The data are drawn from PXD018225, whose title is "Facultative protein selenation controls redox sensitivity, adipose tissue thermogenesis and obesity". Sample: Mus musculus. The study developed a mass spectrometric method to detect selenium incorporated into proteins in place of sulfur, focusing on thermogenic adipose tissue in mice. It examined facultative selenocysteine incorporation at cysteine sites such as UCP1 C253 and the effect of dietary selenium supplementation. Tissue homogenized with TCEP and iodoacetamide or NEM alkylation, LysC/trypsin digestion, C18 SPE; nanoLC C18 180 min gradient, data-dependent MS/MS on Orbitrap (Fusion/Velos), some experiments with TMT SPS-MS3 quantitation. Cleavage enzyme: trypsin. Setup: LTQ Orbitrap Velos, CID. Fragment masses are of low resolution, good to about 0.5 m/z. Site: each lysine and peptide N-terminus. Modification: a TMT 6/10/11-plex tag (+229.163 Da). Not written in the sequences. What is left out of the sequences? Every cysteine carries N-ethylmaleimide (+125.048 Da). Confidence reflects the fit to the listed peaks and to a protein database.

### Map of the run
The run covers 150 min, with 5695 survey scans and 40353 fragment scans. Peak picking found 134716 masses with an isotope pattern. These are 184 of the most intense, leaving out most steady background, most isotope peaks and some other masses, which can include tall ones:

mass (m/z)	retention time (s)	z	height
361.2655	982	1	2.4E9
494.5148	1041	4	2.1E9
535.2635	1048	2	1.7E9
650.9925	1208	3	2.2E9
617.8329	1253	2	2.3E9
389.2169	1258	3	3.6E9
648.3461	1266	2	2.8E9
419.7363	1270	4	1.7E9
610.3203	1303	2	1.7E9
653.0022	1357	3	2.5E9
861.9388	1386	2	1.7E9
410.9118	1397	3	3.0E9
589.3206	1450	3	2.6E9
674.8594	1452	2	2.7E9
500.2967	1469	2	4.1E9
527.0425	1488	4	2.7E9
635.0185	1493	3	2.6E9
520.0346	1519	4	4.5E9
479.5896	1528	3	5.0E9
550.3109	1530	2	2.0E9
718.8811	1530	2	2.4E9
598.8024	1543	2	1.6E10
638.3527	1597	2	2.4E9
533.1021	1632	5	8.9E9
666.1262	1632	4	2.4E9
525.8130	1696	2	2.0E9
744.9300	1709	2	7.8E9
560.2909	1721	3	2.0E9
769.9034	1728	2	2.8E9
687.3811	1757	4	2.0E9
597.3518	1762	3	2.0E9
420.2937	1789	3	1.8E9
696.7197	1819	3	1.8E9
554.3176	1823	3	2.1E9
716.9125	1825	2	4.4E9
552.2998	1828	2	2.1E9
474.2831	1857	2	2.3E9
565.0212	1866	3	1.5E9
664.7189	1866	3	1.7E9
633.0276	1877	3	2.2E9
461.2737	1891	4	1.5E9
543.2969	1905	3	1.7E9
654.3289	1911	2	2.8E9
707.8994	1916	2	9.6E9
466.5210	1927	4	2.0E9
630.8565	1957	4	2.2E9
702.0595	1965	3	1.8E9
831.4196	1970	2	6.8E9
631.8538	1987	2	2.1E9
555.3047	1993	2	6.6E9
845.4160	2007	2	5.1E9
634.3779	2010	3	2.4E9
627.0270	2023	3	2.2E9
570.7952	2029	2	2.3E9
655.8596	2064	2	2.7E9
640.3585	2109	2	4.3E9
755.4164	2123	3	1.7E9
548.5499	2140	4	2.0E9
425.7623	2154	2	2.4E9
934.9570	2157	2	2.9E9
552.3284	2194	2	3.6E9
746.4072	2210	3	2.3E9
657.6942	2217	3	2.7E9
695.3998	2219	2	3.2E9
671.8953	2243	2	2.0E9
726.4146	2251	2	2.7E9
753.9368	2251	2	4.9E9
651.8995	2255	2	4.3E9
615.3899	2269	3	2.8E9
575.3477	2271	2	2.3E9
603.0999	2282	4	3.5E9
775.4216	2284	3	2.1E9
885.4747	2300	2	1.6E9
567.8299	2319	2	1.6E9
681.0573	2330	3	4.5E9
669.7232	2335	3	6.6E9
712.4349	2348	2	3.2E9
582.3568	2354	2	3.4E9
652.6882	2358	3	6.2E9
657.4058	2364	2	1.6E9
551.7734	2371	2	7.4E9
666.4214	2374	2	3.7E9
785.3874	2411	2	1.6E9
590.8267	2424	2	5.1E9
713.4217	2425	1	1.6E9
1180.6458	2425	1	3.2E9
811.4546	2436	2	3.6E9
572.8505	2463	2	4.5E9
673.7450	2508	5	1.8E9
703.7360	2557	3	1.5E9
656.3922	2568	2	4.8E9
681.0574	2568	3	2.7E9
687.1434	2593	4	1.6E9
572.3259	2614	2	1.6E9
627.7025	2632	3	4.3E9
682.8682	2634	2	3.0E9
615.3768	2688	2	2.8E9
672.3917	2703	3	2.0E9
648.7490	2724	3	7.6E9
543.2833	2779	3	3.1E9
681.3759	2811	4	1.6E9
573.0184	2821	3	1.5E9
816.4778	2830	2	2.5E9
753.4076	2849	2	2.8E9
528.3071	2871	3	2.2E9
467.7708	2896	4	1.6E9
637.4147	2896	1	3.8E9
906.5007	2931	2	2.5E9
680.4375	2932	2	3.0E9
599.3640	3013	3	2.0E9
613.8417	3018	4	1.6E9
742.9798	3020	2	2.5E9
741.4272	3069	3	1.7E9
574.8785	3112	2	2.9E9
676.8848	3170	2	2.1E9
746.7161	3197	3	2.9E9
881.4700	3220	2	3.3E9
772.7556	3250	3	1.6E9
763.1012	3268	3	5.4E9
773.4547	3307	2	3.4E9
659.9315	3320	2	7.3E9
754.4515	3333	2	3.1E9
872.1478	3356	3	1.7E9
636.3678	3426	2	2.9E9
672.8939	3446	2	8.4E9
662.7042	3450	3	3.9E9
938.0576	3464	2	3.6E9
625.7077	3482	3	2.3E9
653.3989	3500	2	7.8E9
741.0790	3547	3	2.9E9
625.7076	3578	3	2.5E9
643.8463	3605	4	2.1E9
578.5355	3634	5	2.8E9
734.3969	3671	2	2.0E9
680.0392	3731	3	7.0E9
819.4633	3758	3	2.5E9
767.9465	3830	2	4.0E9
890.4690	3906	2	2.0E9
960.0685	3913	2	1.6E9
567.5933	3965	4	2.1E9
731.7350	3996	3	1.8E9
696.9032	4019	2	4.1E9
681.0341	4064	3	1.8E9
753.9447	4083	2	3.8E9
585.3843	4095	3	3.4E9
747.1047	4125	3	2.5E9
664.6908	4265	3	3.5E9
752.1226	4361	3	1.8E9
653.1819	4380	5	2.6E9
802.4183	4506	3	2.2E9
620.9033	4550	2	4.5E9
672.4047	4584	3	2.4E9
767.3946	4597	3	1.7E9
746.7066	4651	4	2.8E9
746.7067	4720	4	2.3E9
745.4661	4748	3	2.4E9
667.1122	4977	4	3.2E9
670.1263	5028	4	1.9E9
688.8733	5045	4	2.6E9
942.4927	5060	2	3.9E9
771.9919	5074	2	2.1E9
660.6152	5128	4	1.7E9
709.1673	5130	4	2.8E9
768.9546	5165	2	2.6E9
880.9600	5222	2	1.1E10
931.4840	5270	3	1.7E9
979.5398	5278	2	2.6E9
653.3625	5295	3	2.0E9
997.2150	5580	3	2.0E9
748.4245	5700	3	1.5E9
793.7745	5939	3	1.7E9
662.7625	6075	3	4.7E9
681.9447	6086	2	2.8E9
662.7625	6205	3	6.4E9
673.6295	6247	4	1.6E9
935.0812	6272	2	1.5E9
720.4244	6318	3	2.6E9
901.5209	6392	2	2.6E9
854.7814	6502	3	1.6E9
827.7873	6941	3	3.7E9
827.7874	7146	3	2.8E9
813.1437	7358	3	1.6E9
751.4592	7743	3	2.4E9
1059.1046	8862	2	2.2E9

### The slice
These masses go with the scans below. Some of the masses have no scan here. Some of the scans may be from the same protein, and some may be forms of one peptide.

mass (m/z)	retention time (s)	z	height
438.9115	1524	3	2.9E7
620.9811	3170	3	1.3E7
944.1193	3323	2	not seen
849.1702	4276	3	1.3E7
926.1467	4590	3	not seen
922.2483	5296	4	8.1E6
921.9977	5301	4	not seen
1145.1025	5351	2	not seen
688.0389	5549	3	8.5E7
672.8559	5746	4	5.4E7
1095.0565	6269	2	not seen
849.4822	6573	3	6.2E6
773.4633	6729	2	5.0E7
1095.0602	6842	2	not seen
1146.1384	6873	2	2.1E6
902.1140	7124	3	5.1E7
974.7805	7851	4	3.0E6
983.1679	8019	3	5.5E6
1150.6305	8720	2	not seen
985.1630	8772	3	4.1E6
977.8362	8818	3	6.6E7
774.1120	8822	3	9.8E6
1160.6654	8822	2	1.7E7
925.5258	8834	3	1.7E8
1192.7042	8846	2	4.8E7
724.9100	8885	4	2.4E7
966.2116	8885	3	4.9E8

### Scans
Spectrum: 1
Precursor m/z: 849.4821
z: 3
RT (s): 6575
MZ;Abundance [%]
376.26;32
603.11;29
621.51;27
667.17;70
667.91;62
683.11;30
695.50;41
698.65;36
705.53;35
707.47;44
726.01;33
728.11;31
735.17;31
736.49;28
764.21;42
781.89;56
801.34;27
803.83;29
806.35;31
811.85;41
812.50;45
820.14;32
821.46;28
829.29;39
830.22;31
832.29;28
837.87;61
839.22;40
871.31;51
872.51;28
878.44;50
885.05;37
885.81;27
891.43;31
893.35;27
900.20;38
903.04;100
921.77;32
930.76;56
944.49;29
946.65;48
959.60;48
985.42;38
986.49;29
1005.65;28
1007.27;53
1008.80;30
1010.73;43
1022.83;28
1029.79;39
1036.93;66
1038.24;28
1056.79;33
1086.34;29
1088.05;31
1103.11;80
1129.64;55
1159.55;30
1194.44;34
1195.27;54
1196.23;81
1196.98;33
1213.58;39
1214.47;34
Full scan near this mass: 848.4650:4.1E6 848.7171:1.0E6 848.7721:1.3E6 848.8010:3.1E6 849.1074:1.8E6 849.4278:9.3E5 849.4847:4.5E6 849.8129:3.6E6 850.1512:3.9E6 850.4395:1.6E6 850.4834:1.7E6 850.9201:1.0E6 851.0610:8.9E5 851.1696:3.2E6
Ranked matches:
* ILACDDLDEAAKMVVK, probability 99%
Protein: Succinate--CoA ligase [ADP-forming] subunit beta, mitochondrial (Sucla2, Q9Z2I9)
Identified fragments: 376.26 -> y1 | 603.11 -> y7++ | 667.91 -> y8++ | 705.53 -> y4 | 707.47 -> b10++ | 781.89 -> y10++ | 839.22 -> y11++ | 921.77 -> b12++ | 985.42 -> b6 | 986.49 -> b6 isotope | 1010.73 -> y13++ | 1036.93 -> b14++ | 1086.34 -> b15++ | 1213.58 -> b8 | 1214.47 -> b8 isotope

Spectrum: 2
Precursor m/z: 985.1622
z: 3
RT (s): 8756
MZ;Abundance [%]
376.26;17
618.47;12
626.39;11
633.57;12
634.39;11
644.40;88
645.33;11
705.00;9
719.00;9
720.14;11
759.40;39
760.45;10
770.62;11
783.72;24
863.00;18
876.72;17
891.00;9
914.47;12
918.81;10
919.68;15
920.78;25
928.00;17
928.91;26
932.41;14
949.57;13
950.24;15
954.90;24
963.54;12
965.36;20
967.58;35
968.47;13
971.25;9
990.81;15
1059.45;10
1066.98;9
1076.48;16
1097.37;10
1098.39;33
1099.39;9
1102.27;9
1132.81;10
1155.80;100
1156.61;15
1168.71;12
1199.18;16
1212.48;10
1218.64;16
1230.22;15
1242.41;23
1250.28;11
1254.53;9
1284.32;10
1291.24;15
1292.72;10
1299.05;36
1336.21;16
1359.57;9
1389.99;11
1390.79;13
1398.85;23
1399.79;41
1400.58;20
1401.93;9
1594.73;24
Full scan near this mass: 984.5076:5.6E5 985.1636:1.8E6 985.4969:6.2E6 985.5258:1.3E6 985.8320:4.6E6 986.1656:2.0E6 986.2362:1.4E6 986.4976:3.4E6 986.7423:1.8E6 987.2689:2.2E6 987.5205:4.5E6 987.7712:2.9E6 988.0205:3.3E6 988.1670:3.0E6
Ranked matches:
* QLFALSCAAEEQGMLPEDLSGVIR + a sodium ion in place of a proton (+21.982 Da) (site open), probability 40%
Protein: Guanine nucleotide-binding protein G(i) subunit alpha-2 (Gnai2, P08752), if the peptide is right
Identified fragments: 618.47 -> b3 | 626.39 -> y6-H2O | 644.40 -> y6 | 645.33 -> y6 isotope | 759.40 -> y7 | 760.45 -> y7 isotope | 783.72 -> y14++ | 863.00 -> b13++ | 918.81 -> y17++ | 928.91 -> b14++ | 967.58 -> y9-H2O | 968.47 -> y9-H2O isotope | 1076.48 -> y19++ | 1098.39 -> y10 or b17++ | 1155.80 -> b18++ | 1168.71 -> y21++ | 1212.48 -> b19++ or y11-NH3 | 1284.32 -> b21++ | 1299.05 -> y23++

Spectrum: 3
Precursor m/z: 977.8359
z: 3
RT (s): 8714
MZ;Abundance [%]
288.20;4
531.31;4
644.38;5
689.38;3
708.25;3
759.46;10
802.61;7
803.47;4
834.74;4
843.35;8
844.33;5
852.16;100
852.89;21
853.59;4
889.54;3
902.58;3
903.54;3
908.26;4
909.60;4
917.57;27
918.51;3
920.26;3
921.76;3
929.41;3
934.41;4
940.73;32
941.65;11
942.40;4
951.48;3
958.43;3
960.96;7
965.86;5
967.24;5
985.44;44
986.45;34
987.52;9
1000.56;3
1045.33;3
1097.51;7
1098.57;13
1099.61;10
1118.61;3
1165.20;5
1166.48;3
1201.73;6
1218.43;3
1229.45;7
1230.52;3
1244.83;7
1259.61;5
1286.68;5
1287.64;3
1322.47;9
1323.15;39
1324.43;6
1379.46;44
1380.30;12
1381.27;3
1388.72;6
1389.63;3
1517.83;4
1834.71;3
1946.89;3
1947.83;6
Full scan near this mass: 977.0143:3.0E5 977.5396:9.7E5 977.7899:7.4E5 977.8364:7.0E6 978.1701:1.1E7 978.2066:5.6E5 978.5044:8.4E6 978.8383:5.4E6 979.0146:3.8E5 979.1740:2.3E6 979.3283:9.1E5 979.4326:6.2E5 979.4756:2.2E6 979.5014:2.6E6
Ranked matches:
* QLFALSCAAEEQGMLPEDLSGVIR, probability 99%
Protein: Guanine nucleotide-binding protein G(i) subunit alpha-2 (Gnai2, P08752)
Identified fragments: 288.20 -> y2 | 531.31 -> y5 | 644.38 -> y6 | 689.38 -> b4 | 759.46 -> y7 | 802.61 -> b5 | 803.47 -> b5 isotope | 852.16 -> b13++ | 889.54 -> b6 | 917.57 -> b14++ | 985.44 -> y9 | 986.45 -> y9 isotope | 1098.57 -> y10 | 1229.45 -> y11 | 1230.52 -> y11 isotope | 1244.83 -> b20++ | 1259.61 -> b9 | 1286.68 -> y12 | 1322.47 -> b22++ | 1379.46 -> b23++ | 1388.72 -> b10 | 1389.63 -> b10 isotope | 1517.83 -> b11 | 1946.89 -> b15

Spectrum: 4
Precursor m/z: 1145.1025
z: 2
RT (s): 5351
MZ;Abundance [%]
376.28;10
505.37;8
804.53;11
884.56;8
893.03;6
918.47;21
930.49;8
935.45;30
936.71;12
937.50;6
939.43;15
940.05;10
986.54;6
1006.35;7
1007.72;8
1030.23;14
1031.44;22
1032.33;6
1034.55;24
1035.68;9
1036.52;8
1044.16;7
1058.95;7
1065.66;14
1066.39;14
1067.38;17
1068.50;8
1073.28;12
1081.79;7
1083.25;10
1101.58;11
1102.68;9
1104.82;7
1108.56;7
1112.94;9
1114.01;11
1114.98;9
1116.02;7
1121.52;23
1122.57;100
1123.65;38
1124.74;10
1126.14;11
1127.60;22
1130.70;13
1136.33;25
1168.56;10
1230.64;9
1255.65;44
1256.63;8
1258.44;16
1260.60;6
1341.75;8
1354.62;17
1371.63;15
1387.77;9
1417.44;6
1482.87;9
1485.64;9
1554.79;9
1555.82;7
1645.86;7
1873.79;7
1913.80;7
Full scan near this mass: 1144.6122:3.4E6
Ranked matches:
* WCYQVSHLNWLEK, probability 99%
Protein: Regulator of microtubule dynamics protein 3 (Rmdn3, Q3UJU9)
Identified fragments: 376.28 -> y1 | 505.37 -> y2 | 804.53 -> y4 | 893.03 -> b11++ | 918.47 -> y5 | 935.45 -> b4 | 1006.35 -> a5 | 1031.44 -> y6 | 1032.33 -> y6 isotope | 1034.55 -> b5 | 1035.68 -> b5 isotope | 1121.52 -> b6 | 1136.33 -> precursor-H2O++ | 1168.56 -> y7 | 1230.64 -> a7 | 1255.65 -> y8 | 1256.63 -> y8 isotope | 1258.44 -> b7 | 1354.62 -> y9 or b8-NH3 | 1371.63 -> b8 | 1482.87 -> y10 | 1485.64 -> b9 | 1645.86 -> y11 | 1873.79 -> y12 | 1913.80 -> b12

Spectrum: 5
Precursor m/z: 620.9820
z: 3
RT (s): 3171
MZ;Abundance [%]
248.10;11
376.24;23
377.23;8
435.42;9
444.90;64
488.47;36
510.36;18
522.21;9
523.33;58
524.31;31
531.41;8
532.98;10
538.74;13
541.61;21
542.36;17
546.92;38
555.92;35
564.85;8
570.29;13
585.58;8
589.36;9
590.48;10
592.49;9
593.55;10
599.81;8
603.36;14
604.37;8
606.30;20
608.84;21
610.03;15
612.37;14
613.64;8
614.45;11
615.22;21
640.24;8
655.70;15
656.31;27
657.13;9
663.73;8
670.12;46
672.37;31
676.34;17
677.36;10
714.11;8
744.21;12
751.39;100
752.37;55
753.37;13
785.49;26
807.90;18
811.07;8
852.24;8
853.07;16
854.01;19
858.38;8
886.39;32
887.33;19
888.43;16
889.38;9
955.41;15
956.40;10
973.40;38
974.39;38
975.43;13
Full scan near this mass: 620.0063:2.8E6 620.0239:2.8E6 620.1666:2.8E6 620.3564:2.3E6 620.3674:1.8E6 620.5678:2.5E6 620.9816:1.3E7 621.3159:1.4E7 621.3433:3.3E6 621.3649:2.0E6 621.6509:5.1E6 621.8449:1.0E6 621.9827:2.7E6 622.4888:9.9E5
Ranked matches:
* CSMPLSHCFK, probability 99%
Protein: 2',5'-phosphodiesterase 12 (Pde12, Q3TIU4)
Identified fragments: 376.24 -> y1 | 377.23 -> y1 isotope | 444.90 -> y4++ | 488.47 -> y5++ | 523.33 -> y2 | 546.92 -> b7-H2O++ | 555.92 -> b7++ | 593.55 -> y7++ | 615.22 -> precursor-H2O+++ | 670.12 -> b8++ | 676.34 -> b3 | 751.39 -> y3 | 752.37 -> y3 isotope | 886.39 -> b5 | 887.33 -> b5 isotope | 888.43 -> y4 | 889.38 -> y4 isotope | 955.41 -> b6-H2O | 956.40 -> b6-H2O isotope | 973.40 -> b6

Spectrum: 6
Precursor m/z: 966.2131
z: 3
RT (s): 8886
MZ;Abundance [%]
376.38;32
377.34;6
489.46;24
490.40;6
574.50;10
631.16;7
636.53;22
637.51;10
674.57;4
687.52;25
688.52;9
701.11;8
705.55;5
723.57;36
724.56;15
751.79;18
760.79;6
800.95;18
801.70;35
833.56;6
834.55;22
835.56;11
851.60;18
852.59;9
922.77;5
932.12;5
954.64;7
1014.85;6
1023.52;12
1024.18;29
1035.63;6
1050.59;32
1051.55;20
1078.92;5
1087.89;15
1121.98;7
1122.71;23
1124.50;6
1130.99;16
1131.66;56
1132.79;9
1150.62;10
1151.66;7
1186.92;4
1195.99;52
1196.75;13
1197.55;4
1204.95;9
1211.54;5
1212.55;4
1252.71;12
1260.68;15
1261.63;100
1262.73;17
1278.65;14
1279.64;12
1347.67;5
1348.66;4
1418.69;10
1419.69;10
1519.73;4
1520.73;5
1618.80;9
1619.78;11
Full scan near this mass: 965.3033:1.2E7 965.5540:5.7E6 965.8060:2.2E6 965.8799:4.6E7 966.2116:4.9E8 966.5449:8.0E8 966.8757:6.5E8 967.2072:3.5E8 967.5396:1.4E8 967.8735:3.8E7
Ranked matches:
* TATALFESPLSATVQDALQSFLK, probability 99%
Protein: Regulator of microtubule dynamics protein 3 (Rmdn3, Q3UJU9)
Identified fragments: 376.38 -> y1 | 377.34 -> y1 isotope | 489.46 -> y2 | 490.40 -> y2 isotope | 574.50 -> b4 | 636.53 -> y3 | 637.51 -> y3 isotope | 674.57 -> b11++ | 687.52 -> b5 | 688.52 -> b5 isotope | 701.11 -> b12-H2O++ | 705.55 -> y4-H2O | 723.57 -> y4 | 724.56 -> y4 isotope | 751.79 -> b13-H2O++ | 760.79 -> b13++ | 800.95 -> b14-H2O++ | 833.56 -> y5-H2O | 834.55 -> b6 | 835.56 -> b6 isotope | 851.60 -> y5 | 852.59 -> y5 isotope | 922.77 -> b16-H2O++ | 1014.85 -> b18-H2O++ | 1035.63 -> y7 | 1050.59 -> b8 | 1051.55 -> b8 isotope | 1087.89 -> b19++ | 1130.99 -> b20++ | 1150.62 -> y8 | 1151.66 -> y8 isotope | 1195.99 -> b21-H2O++ | 1204.95 -> b21++ | 1260.68 -> b10 | 1261.63 -> b22++ | 1347.67 -> b11 | 1348.66 -> b11 isotope

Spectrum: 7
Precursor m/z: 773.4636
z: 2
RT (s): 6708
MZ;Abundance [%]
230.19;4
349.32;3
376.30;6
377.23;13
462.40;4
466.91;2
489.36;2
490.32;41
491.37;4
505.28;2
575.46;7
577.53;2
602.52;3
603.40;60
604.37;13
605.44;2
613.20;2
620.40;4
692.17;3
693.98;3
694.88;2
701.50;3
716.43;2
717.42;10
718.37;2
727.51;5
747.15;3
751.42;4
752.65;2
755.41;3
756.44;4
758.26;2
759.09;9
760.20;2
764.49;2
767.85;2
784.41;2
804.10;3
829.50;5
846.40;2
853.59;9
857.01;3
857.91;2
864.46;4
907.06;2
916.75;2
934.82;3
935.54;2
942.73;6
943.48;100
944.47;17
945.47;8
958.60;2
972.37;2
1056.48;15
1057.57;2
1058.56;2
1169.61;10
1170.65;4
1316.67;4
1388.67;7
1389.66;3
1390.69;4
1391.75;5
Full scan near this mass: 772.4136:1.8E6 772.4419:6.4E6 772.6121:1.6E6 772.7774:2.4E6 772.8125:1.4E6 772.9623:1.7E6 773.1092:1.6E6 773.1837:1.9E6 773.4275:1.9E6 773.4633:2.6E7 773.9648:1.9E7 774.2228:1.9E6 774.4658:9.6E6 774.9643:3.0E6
Ranked matches:
* FLIPELCK, probability 99%
Protein: Methylthioribulose-1-phosphate dehydratase (Apip, Q9WVQ5)
Identified fragments: 349.32 -> a1 | 376.30 -> y1 | 377.23 -> b1 | 462.40 -> a2 | 490.32 -> b2 | 491.37 -> b2 isotope | 575.46 -> a3 | 603.40 -> b3 | 604.37 -> y2 | 605.44 -> y2 isotope | 717.42 -> y3 | 718.37 -> y3 isotope | 764.49 -> precursor-H2O++ | 829.50 -> b5 | 942.73 -> b6 | 943.48 -> y5 | 944.47 -> y5 isotope | 1056.48 -> y6 | 1057.57 -> y6 isotope | 1169.61 -> y7 | 1170.65 -> b7

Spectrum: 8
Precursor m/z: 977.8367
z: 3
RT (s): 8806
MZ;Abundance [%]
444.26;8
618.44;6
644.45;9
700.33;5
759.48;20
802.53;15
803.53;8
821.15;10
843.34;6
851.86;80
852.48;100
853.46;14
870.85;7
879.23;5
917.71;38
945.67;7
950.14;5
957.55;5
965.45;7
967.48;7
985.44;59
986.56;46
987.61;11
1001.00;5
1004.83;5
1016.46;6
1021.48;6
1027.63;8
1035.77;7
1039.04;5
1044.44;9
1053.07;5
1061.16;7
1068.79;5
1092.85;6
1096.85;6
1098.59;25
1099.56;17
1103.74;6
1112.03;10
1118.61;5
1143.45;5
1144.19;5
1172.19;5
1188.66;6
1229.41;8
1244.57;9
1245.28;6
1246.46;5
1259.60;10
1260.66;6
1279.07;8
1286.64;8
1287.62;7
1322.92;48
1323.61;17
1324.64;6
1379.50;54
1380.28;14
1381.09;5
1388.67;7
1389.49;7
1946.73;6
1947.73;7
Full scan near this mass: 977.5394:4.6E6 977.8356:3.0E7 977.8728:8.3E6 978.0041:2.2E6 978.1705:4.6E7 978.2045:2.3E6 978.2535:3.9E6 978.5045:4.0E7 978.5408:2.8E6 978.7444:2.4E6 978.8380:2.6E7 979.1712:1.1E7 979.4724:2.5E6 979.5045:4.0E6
The same precursor as scan 3, but 2 min later. Shared peaks include scan 3's b22++, b23++, y6, y7, y9, y10, y11 and y12.
Ranked matches:
* QLFALSCAAEEQGMLPEDLSGVIR, probability 99%
Protein: Guanine nucleotide-binding protein G(i) subunit alpha-2 (Gnai2, P08752)
Identified fragments: 444.26 -> y4 | 618.44 -> b3 | 644.45 -> y6 | 759.48 -> y7 | 802.53 -> b5 | 803.53 -> b5 isotope | 851.86 -> b13++ | 917.71 -> b14++ | 967.48 -> y9-H2O | 985.44 -> y9 | 986.56 -> y9 isotope | 1098.59 -> y10 | 1188.66 -> b8 | 1229.41 -> y11 | 1244.57 -> b20++ | 1259.60 -> b9 | 1260.66 -> b9 isotope | 1279.07 -> y23-NH3++ or y23-H2O++ | 1286.64 -> y12 | 1322.92 -> b22++ | 1379.50 -> b23++ | 1388.67 -> b10 | 1389.49 -> b10 isotope | 1946.73 -> b15 | 1947.73 -> b15 isotope

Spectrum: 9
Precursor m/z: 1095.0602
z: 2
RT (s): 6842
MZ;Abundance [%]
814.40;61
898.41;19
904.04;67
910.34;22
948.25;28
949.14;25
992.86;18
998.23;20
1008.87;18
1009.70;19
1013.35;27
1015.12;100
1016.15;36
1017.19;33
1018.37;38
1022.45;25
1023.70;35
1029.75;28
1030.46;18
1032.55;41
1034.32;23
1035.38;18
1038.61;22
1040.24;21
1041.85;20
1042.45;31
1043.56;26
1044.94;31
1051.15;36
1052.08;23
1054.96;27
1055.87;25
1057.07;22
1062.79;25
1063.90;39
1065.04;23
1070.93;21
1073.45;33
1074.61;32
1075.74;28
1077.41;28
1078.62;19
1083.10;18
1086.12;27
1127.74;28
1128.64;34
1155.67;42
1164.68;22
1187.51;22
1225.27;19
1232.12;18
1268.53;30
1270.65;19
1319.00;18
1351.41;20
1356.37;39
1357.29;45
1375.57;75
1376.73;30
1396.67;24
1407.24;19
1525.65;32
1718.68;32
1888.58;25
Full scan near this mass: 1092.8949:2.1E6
Ranked matches:
* AAVCDCILQEQVYVR, probability 98%
Protein: Large ribosomal subunit protein mL65 (Mrps30, Q9D0G0)
Identified fragments: 814.40 -> b5 | 1034.32 -> y8 | 1035.38 -> y8 isotope | 1042.45 -> b6 | 1043.56 -> b6 isotope | 1086.12 -> precursor-H2O++ | 1155.67 -> b7 | 1268.53 -> b8 | 1375.57 -> y10 | 1376.73 -> y10 isotope | 1396.67 -> b9 | 1525.65 -> b10 | 1718.68 -> y12 | 1888.58 -> y14

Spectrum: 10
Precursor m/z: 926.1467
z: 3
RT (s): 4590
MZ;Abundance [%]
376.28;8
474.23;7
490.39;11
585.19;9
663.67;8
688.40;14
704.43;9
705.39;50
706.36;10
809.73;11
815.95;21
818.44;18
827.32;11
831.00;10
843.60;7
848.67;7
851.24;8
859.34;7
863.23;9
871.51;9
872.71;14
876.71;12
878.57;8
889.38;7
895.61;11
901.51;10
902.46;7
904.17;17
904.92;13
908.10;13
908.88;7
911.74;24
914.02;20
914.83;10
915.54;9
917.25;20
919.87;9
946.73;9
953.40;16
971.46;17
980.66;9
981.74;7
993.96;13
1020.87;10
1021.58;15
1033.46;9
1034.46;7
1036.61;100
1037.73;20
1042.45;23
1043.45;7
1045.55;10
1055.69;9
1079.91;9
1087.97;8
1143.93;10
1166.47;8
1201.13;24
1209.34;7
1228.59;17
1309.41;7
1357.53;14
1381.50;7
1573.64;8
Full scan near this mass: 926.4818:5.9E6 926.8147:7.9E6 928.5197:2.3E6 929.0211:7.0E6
Ranked matches:
* DQEQLQAWESEGLSQISQNK, probability 99%
Protein: UDP-N-acetylhexosamine pyrophosphorylase (Uap1, Q91YN5)
Identified fragments: 376.28 -> y1 | 474.23 -> y6++ | 490.39 -> y2 | 585.19 -> b3-NH3 | 688.40 -> y4-NH3 | 705.39 -> y4 | 706.36 -> y4 isotope | 815.95 -> b12++ | 818.44 -> y5 | 872.71 -> b13++ | 953.40 -> b6-H2O | 971.46 -> b6 | 1033.46 -> y7 | 1034.46 -> y7 isotope | 1036.61 -> b16++ | 1042.45 -> b7 | 1043.45 -> b7 isotope | 1079.91 -> b17++ | 1087.97 -> y17++ | 1201.13 -> b19++ | 1228.59 -> b8 | 1357.53 -> b9 | 1573.64 -> b11

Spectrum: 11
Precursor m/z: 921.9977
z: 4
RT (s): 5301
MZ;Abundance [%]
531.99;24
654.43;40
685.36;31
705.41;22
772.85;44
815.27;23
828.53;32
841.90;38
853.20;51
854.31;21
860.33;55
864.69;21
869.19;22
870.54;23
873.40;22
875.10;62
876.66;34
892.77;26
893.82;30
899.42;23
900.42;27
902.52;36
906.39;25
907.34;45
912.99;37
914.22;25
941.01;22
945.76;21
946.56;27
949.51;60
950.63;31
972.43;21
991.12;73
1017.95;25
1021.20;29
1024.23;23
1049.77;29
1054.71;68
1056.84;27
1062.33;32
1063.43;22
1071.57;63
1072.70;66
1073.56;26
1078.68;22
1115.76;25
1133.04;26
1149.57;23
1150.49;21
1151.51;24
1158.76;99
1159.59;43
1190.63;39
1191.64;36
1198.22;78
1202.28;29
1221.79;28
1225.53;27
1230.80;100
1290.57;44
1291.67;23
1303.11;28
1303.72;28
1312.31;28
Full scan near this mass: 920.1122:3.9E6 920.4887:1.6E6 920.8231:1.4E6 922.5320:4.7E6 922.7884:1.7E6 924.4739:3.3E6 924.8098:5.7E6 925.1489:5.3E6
Ranked matches:
* TPYSDGVLYGSPTAENVGKPTIIEITAYNR, probability 90%
Protein: Epsilon-sarcoglycan (Sgce, O70258)
Identified fragments: 772.85 -> y19+++ | 902.52 -> y14++ | 912.99 -> y23+++ | 949.51 -> b7 | 950.63 -> b7 isotope | 991.12 -> b17++ | 1024.23 -> y16++ | 1062.33 -> b8 | 1063.43 -> b8 isotope | 1158.76 -> y19++ | 1198.22 -> b19++ | 1202.28 -> y20++ | 1225.53 -> b9 | 1230.80 -> y21++ | 1290.57 -> y11 | 1291.67 -> y11 isotope | 1312.31 -> y22++

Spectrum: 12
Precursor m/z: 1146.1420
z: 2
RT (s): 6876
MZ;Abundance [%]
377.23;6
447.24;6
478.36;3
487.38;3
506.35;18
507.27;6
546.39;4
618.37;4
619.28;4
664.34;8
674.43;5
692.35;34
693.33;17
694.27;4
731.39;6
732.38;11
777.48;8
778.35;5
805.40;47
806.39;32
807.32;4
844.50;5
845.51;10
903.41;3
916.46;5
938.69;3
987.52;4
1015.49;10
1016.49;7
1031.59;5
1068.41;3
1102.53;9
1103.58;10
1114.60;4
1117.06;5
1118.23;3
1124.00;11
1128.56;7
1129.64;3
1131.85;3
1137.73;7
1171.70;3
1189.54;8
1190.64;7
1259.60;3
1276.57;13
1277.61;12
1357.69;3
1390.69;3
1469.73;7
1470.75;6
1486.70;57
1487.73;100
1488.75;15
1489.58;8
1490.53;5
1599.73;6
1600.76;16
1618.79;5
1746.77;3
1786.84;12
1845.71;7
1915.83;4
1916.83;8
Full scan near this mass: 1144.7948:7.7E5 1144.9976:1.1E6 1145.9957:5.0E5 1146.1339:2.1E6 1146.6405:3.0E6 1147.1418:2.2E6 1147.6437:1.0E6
Ranked matches:
* FEWLPISSWNQQVAK, probability 99%
Protein: Ubiquitin carboxyl-terminal hydrolase 40 (Usp40, Q8BWR4)
Identified fragments: 377.23 -> b1 | 447.24 -> y2 | 506.35 -> b2 | 507.27 -> b2 isotope | 546.39 -> y3 | 664.34 -> a3 | 674.43 -> y4 | 692.35 -> b3 | 693.33 -> b3 isotope | 777.48 -> a4 | 805.40 -> b4 | 806.39 -> b4 isotope | 916.46 -> y6 | 987.52 -> a6 | 1015.49 -> b6 | 1016.49 -> b6 isotope | 1102.53 -> y7 or b7 | 1189.54 -> y8 or b8 | 1259.60 -> y9-NH3 | 1276.57 -> y9 | 1277.61 -> y9 isotope | 1357.69 -> b9-H2O | 1469.73 -> y11-NH3 | 1470.75 -> y11-NH3 isotope | 1486.70 -> y11 | 1600.76 -> b11-NH3 | 1915.83 -> b14

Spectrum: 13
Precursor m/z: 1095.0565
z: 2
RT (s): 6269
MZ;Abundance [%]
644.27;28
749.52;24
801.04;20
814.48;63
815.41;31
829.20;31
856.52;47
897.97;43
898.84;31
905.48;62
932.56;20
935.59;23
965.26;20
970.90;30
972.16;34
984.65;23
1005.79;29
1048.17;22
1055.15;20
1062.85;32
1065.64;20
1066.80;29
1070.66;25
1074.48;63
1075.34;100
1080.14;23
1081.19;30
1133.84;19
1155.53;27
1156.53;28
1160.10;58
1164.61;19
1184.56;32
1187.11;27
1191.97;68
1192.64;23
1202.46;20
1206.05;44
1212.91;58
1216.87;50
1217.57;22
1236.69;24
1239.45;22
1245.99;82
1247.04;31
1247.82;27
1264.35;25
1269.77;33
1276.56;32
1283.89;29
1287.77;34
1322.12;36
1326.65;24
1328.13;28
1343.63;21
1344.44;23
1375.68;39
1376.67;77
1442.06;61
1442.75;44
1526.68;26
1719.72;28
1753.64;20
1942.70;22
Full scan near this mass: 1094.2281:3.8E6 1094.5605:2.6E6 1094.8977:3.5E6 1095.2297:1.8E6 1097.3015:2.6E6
The same precursor as scan 9, but 10 min earlier. The peaks in common include scan 9's b5, b7 and y10.
Ranked matches:
* AAVCDCILQEQVYVR, probability 60%
Protein: Large ribosomal subunit protein mL65 (Mrps30, Q9D0G0), if the peptide is right
Identified fragments: 814.48 -> b5 | 815.41 -> b5 isotope | 1155.53 -> b7 | 1375.68 -> y10

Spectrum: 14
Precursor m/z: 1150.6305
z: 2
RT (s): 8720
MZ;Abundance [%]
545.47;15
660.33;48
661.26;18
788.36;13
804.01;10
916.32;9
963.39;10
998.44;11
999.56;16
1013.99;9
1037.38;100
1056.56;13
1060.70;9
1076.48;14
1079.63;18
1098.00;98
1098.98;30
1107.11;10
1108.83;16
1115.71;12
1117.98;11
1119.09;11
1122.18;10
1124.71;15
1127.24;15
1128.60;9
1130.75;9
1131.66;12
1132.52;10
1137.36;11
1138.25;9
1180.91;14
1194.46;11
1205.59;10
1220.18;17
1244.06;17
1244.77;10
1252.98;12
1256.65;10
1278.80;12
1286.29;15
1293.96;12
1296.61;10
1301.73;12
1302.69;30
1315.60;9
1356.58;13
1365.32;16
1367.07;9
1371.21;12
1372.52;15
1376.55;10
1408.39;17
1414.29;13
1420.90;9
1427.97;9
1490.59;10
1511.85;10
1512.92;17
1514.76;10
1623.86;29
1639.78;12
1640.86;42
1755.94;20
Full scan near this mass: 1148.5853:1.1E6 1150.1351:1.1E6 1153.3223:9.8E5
Ranked matches: unassigned

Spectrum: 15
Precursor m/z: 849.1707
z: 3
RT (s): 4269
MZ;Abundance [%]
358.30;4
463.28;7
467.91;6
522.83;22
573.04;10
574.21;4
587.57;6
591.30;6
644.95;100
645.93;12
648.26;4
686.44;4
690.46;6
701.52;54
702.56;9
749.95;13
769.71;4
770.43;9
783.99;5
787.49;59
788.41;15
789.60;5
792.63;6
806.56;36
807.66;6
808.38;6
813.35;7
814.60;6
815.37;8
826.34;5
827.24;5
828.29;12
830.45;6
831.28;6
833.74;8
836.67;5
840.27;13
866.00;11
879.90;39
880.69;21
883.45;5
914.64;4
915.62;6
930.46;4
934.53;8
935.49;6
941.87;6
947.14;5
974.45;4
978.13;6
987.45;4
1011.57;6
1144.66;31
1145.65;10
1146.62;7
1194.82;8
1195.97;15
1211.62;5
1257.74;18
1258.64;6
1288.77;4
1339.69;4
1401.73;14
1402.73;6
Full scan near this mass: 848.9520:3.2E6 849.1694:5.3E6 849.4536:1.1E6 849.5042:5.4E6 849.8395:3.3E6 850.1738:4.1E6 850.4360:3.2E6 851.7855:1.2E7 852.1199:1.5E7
Ranked matches:
* TLQKDEDIPLFPVQSK, probability 99%
Protein: ATP-dependent RNA helicase DDX24 (Ddx24, Q9ESV0)
Identified fragments: 358.30 -> y1-H2O | 463.28 -> y2 | 522.83 -> b5++ | 573.04 -> y8++ | 591.30 -> y3 | 644.95 -> b7++ | 690.46 -> y4 | 701.52 -> b8++ | 749.95 -> b9++ | 770.43 -> y5-NH3 | 787.49 -> y5 | 788.41 -> y5 isotope | 806.56 -> b10++ | 879.90 -> b11++ | 934.53 -> y6 | 978.13 -> b13++ | 987.45 -> y13++ | 1144.66 -> y8 | 1145.65 -> y8 isotope | 1257.74 -> y9 | 1258.64 -> y9 isotope | 1288.77 -> b7 | 1401.73 -> b8 | 1402.73 -> b8 isotope

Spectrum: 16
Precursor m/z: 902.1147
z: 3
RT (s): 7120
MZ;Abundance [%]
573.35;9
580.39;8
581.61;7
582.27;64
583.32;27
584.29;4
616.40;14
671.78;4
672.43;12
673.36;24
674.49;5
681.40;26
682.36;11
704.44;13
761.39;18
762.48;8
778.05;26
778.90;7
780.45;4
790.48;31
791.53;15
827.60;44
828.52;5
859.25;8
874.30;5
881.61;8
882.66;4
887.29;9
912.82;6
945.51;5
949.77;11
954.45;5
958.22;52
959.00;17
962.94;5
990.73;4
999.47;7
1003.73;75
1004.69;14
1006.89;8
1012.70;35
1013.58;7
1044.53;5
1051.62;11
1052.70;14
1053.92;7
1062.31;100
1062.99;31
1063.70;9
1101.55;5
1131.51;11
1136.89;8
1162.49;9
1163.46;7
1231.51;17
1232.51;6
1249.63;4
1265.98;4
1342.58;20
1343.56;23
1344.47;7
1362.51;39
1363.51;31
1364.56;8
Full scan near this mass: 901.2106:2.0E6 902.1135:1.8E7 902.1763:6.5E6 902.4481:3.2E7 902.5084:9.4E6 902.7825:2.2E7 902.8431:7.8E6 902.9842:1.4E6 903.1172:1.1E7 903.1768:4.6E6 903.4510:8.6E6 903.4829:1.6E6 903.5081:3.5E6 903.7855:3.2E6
Ranked matches:
* EDGSFSFYSLPSGGYTVVPFYR, probability 90%
Protein: BOS complex subunit NOMO1 (Nomo1, Q6GQT9)
Identified fragments: 582.27 -> y4 | 583.32 -> y4 isotope | 671.78 -> y12++ | 681.40 -> y5 | 682.36 -> y5 isotope | 780.45 -> y6 | 881.61 -> y7 | 882.66 -> y7 isotope | 962.94 -> b16++ | 999.47 -> b7 | 1003.73 -> b17-H2O++ | 1012.70 -> b17++ | 1044.53 -> y8 | 1062.31 -> b18++ | 1101.55 -> y9 | 1162.49 -> b8 | 1163.46 -> b8 isotope | 1231.51 -> b9-H2O | 1232.51 -> b9-H2O isotope | 1249.63 -> b9 | 1342.58 -> y12 | 1362.51 -> b10 | 1363.51 -> b10 isotope

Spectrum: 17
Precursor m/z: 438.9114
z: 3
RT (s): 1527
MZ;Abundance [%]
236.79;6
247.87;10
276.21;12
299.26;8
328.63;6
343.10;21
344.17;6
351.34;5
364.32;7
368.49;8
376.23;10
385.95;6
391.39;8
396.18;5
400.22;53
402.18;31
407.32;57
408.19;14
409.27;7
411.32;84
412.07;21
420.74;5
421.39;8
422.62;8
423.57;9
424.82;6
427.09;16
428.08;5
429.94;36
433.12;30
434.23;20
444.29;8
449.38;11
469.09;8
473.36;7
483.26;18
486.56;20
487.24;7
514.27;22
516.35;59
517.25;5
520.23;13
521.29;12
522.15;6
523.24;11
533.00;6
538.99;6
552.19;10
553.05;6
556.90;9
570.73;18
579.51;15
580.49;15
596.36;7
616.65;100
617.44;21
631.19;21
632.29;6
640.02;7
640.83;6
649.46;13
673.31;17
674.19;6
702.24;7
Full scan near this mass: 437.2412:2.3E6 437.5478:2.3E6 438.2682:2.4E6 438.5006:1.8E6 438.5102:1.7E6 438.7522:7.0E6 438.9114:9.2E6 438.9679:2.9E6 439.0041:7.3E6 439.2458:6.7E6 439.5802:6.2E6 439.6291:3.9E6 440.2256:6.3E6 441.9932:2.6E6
Ranked matches:
* RNLADCLR, probability 99%
Protein: Proteasome subunit beta type-2 (Psmb2, Q9R1P3)
Identified fragments: 400.22 -> b5++ | 433.12 -> precursor-H2O+++ | 483.26 -> b2-NH3 | 514.27 -> b6++ | 516.35 -> y3 | 517.25 -> y3 isotope | 570.73 -> b7++ | 596.36 -> b3-NH3 | 631.19 -> y4 | 632.29 -> y4 isotope | 702.24 -> y5

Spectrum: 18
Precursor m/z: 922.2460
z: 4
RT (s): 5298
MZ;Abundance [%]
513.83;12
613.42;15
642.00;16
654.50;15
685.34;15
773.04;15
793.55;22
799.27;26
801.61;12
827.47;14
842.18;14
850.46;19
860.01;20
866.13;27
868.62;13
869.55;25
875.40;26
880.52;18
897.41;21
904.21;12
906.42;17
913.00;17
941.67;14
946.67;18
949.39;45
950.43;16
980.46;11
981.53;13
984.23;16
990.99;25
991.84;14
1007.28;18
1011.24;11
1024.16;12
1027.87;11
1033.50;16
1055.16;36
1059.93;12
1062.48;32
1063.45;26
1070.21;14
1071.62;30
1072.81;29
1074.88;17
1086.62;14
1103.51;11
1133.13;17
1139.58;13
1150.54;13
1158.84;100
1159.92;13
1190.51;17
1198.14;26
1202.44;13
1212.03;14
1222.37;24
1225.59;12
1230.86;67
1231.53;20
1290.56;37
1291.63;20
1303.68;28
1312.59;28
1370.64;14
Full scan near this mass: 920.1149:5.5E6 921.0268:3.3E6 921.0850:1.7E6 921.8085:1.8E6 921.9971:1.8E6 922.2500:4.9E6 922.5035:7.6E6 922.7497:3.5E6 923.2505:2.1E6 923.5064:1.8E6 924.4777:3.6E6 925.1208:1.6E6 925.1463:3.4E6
Ranked matches:
* TPYSDGVLYGSPTAENVGKPTIIEITAYN[Deamidated]R, probability 45%
* TPYSDGVLYGSPTAENVGKPTIIEITAYNR at M+1, probability 30%
Protein: Epsilon-sarcoglycan (Sgce, O70258), if the peptide is right
Identified fragments (top candidate): 793.55 -> b5 | 850.46 -> b6 | 941.67 -> b16++ | 949.39 -> b7 | 950.43 -> b7 isotope | 980.46 -> y8 | 990.99 -> b17++ | 1062.48 -> b8 | 1063.45 -> b8 isotope | 1158.84 -> y19++ | 1198.14 -> b19++ | 1225.59 -> b9 | 1230.86 -> y21++ | 1312.59 -> y22++

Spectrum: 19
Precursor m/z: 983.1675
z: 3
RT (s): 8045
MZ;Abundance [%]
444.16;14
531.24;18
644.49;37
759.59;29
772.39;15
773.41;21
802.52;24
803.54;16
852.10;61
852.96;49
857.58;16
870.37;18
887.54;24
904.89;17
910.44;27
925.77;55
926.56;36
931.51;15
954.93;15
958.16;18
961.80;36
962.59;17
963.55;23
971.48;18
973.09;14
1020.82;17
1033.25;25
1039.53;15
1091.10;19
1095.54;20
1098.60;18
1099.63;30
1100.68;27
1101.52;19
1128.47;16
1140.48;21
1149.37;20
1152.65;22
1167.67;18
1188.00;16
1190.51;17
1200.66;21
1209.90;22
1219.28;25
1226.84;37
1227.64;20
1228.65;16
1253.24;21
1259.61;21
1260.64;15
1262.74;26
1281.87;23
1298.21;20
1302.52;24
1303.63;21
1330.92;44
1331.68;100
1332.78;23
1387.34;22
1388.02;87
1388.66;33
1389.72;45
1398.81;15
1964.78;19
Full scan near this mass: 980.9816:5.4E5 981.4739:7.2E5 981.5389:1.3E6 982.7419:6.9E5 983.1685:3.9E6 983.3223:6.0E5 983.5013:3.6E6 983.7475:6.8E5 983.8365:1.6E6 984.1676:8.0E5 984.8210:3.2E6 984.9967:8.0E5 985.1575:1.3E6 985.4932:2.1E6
Relative to scan 8, the neutral mass is about 15.99 Da heavier. The peaks in common include that scan's b5, b9, b10, b13++, y4, y6, y7 and y10. Shifted by that mass, divided by the ion's charge: that scan's b14++ to 925.77, b22++ to 1330.92, b23++ to 1387.34, y12 to 1302.52.
Ranked matches:
* QLFALSCAAEEQGM[Oxidation]LPEDLSGVIR, probability 90%
Protein: Guanine nucleotide-binding protein G(i) subunit alpha-2 (Gnai2, P08752)
Identified fragments: 444.16 -> y4 | 531.24 -> y5 | 644.49 -> y6 | 759.59 -> y7 | 802.52 -> b5 | 803.54 -> b5 isotope | 852.10 -> b13++ | 925.77 -> b14++ | 973.09 -> b15-H2O++ | 1098.60 -> y10 | 1099.63 -> b7-H2O | 1152.65 -> b18++ | 1259.61 -> b9 | 1260.64 -> b9 isotope | 1302.52 -> y12 | 1303.63 -> y12 isotope | 1330.92 -> b22++ | 1387.34 -> b23++ | 1388.66 -> b10

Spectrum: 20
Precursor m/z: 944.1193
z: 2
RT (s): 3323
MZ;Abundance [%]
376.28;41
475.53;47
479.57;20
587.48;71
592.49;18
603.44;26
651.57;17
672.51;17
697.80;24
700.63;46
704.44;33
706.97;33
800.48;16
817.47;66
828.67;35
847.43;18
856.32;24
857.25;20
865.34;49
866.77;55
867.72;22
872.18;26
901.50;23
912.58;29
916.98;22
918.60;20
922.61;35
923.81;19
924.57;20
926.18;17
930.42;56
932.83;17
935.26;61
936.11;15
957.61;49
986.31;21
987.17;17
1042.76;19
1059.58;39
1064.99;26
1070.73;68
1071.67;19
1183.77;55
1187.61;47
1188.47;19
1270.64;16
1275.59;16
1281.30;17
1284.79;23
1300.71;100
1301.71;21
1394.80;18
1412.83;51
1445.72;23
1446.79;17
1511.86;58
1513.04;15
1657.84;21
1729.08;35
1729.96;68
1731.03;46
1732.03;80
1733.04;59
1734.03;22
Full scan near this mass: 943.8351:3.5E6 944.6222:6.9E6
Ranked matches:
* KIQEILTQVK, probability 99%
Protein: Insulin-like growth factor 2 mRNA-binding protein 3 (Igf2bp3, Q9CPN8)
Identified fragments: 376.28 -> y1 | 475.53 -> y2 | 587.48 -> b1 | 592.49 -> b6++ | 603.44 -> y3 | 672.51 -> a2 | 700.63 -> b2 | 704.44 -> y4 | 706.97 -> b8++ | 800.48 -> a3 or y5-NH3 | 817.47 -> y5 | 828.67 -> b3 | 912.58 -> y6-H2O | 930.42 -> y6 | 935.26 -> precursor-H2O++ | 957.61 -> b4 | 1042.76 -> a5 or y7-NH3 | 1059.58 -> y7 | 1070.73 -> b5 | 1071.67 -> b5 isotope | 1183.77 -> b6 | 1187.61 -> y8 | 1188.47 -> y8 isotope | 1284.79 -> b7 | 1300.71 -> y9 | 1301.71 -> y9 isotope | 1394.80 -> b8-H2O | 1412.83 -> b8 | 1511.86 -> b9 | 1513.04 -> b9 isotope

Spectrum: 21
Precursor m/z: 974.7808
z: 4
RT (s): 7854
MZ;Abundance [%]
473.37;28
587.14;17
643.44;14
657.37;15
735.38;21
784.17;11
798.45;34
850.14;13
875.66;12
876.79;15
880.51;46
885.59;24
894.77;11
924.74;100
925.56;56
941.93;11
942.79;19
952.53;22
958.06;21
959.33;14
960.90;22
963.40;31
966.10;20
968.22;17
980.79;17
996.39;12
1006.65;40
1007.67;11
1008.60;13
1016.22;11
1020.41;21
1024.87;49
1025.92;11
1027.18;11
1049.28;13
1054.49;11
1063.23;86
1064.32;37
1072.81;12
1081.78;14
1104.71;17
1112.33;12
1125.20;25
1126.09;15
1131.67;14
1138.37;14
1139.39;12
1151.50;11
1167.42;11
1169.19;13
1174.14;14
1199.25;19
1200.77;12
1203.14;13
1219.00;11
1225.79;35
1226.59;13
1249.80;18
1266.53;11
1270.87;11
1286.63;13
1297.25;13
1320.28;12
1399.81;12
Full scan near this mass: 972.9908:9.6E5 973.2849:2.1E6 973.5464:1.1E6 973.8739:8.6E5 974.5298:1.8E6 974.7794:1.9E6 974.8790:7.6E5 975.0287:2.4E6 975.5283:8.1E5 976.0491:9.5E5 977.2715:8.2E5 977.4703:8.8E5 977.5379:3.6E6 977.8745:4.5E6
Ranked matches:
* SNLLTQDNGILTFSNLSPGQYYFKPMMK at M+1, probability 75%
* SNLLTQDN[Deamidated]GILTFSNLSPGQYYFKPMMK, probability 10%
Either deamidation, or the instrument picked a heavier isotope.
Protein: BOS complex subunit NOMO1 (Nomo1, Q6GQT9)
Identified fragments (top candidate): 657.37 -> b4 | 735.38 -> y4 | 924.74 -> b15++ or y11++ | 968.22 -> y12++ | 1024.87 -> b17++ | 1081.78 -> y14++ | 1125.20 -> y15++

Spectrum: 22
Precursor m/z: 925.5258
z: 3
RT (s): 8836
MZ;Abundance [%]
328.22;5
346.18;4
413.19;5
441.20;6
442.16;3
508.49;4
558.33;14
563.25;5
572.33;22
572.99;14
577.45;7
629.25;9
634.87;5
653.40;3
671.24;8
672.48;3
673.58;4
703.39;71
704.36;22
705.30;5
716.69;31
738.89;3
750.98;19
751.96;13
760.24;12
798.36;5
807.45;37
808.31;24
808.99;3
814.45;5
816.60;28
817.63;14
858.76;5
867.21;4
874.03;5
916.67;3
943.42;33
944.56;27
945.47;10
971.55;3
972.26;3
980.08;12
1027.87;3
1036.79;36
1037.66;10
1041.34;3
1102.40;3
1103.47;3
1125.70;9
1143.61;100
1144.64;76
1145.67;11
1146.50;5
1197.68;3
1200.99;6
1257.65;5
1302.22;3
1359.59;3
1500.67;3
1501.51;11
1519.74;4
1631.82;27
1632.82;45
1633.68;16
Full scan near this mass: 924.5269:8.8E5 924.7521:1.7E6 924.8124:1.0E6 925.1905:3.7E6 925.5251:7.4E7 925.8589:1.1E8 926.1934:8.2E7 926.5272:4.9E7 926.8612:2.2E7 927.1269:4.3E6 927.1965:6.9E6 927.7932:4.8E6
Ranked matches:
* QLPEFVPLDYSIPTEIPVMK, probability 90%
Protein: Large ribosomal subunit protein mL65 (Mrps30, Q9D0G0)
Identified fragments: 572.33 -> y8++ | 629.25 -> y9++ | 703.39 -> y4 | 704.36 -> y4 isotope | 716.69 -> b10++ | 750.98 -> b11-H2O++ | 760.24 -> b11++ | 807.45 -> b12-H2O++ | 816.60 -> b12++ or y5 | 916.67 -> y14++ | 943.42 -> b6 | 945.47 -> y6 | 980.08 -> b15++ | 1036.79 -> b16++ | 1143.61 -> y8 | 1144.64 -> y8 isotope | 1500.67 -> b11-H2O | 1631.82 -> b12

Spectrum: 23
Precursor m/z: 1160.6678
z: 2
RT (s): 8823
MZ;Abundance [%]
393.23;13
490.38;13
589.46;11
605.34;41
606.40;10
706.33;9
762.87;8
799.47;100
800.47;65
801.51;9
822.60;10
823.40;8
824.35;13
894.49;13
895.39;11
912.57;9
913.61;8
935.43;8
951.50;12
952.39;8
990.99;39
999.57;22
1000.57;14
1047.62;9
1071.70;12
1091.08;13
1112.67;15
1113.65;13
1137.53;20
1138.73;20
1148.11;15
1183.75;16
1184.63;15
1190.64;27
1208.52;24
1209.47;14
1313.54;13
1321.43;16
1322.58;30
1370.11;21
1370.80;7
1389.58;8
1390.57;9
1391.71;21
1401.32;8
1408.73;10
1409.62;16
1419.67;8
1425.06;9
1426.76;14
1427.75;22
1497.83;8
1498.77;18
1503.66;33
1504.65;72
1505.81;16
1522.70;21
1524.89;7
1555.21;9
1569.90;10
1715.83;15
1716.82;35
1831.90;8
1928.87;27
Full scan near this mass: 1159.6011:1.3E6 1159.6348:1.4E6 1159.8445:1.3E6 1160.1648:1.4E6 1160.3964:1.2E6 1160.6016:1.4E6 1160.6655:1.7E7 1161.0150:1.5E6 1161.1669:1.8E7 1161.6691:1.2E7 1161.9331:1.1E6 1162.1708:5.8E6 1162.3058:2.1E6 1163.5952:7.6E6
Ranked matches:
* YPDFAAGWALSIPLVNK, probability 99%
Protein: Beta-1,3-glucosyltransferase (B3glct, Q8BHT6)
Identified fragments: 393.23 -> b1 | 490.38 -> y2 or b2 | 589.46 -> y3 | 605.34 -> b3 | 606.40 -> b3 isotope | 799.47 -> y5 | 800.47 -> y5 isotope | 823.40 -> b5 | 894.49 -> b6 | 912.57 -> y6 | 951.50 -> b7 | 952.39 -> b7 isotope | 999.57 -> y7 | 1000.57 -> y7 isotope | 1112.67 -> y8 | 1113.65 -> y8 isotope | 1137.53 -> b8 | 1183.75 -> y9 | 1184.63 -> y9 isotope | 1208.52 -> b9 | 1209.47 -> b9 isotope | 1390.57 -> b11-H2O | 1408.73 -> b11 | 1426.76 -> y11 | 1497.83 -> y12 | 1503.66 -> b12-H2O | 1715.83 -> y14

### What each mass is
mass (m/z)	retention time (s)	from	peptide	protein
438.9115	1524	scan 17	RNLADCLR	Psmb2
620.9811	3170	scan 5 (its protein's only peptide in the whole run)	CSMPLSHCFK	Pde12 (rests on one peptide)
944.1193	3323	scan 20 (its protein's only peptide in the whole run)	KIQEILTQVK	Igf2bp3 (rests on one peptide)
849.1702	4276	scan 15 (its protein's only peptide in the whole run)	TLQKDEDIPLFPVQSK	Ddx24 (rests on one peptide)
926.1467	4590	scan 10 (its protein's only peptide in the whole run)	DQEQLQAWESEGLSQISQNK	Uap1 (rests on one peptide)
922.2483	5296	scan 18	TPYSDGVLYGSPTAENVGKPTIIEITAYN[Deamidated]R (only a guess)	Sgce, if the peptide is right
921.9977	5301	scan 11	TPYSDGVLYGSPTAENVGKPTIIEITAYNR	Sgce
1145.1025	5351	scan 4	WCYQVSHLNWLEK	Rmdn3
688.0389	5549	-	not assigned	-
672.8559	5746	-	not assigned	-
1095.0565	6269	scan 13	AAVCDCILQEQVYVR (uncertain)	Mrps30, if the peptide is right
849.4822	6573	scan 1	ILACDDLDEAAKMVVK	Sucla2
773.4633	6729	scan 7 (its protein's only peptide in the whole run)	FLIPELCK	Apip (rests on one peptide)
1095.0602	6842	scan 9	AAVCDCILQEQVYVR	Mrps30
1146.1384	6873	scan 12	FEWLPISSWNQQVAK	Usp40
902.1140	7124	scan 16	EDGSFSFYSLPSGGYTVVPFYR	Nomo1
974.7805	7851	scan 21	SNLLTQDNGILTFSNLSPGQYYFKPMMK at M+1 (uncertain)	Nomo1
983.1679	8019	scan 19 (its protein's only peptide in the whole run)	QLFALSCAAEEQGM[Oxidation]LPEDLSGVIR	Gnai2 (rests on one peptide)
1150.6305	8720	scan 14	not assigned	-
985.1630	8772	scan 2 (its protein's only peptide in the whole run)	QLFALSCAAEEQGMLPEDLSGVIR and a sodium ion in place of a proton (+21.982 Da), position not fixed by the fragments (only a guess)	Gnai2, if the peptide is right (rests on one peptide)
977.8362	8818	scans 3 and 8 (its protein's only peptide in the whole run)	QLFALSCAAEEQGMLPEDLSGVIR	Gnai2 (rests on one peptide)
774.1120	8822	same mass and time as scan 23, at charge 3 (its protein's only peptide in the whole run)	YPDFAAGWALSIPLVNK	B3glct (rests on one peptide)
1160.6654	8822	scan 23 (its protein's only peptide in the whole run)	YPDFAAGWALSIPLVNK	B3glct (rests on one peptide)
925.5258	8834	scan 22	QLPEFVPLDYSIPTEIPVMK	Mrps30
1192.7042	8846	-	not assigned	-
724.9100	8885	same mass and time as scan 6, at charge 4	TATALFESPLSATVQDALQSFLK	Rmdn3
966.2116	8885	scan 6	TATALFESPLSATVQDALQSFLK	Rmdn3

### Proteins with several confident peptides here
- Scans 4 and 6: 2 peptides of Regulator of microtubule dynamics protein 3 (Rmdn3, Q3UJU9). These scans cover residues 373-385 and 387-409 of its 470 residues.
- Scans 9 and 22: 2 peptides of Large ribosomal subunit protein mL65 (Mrps30, Q9D0G0). These scans cover residues 138-152 and 240-259 of its 442 residues. Scan 13 may belong here too.
- Scans 16 and 21: 2 peptides of BOS complex subunit NOMO1 (Nomo1, Q6GQT9). These scans cover residues 267-288 and 896-923 of its 1214 residues.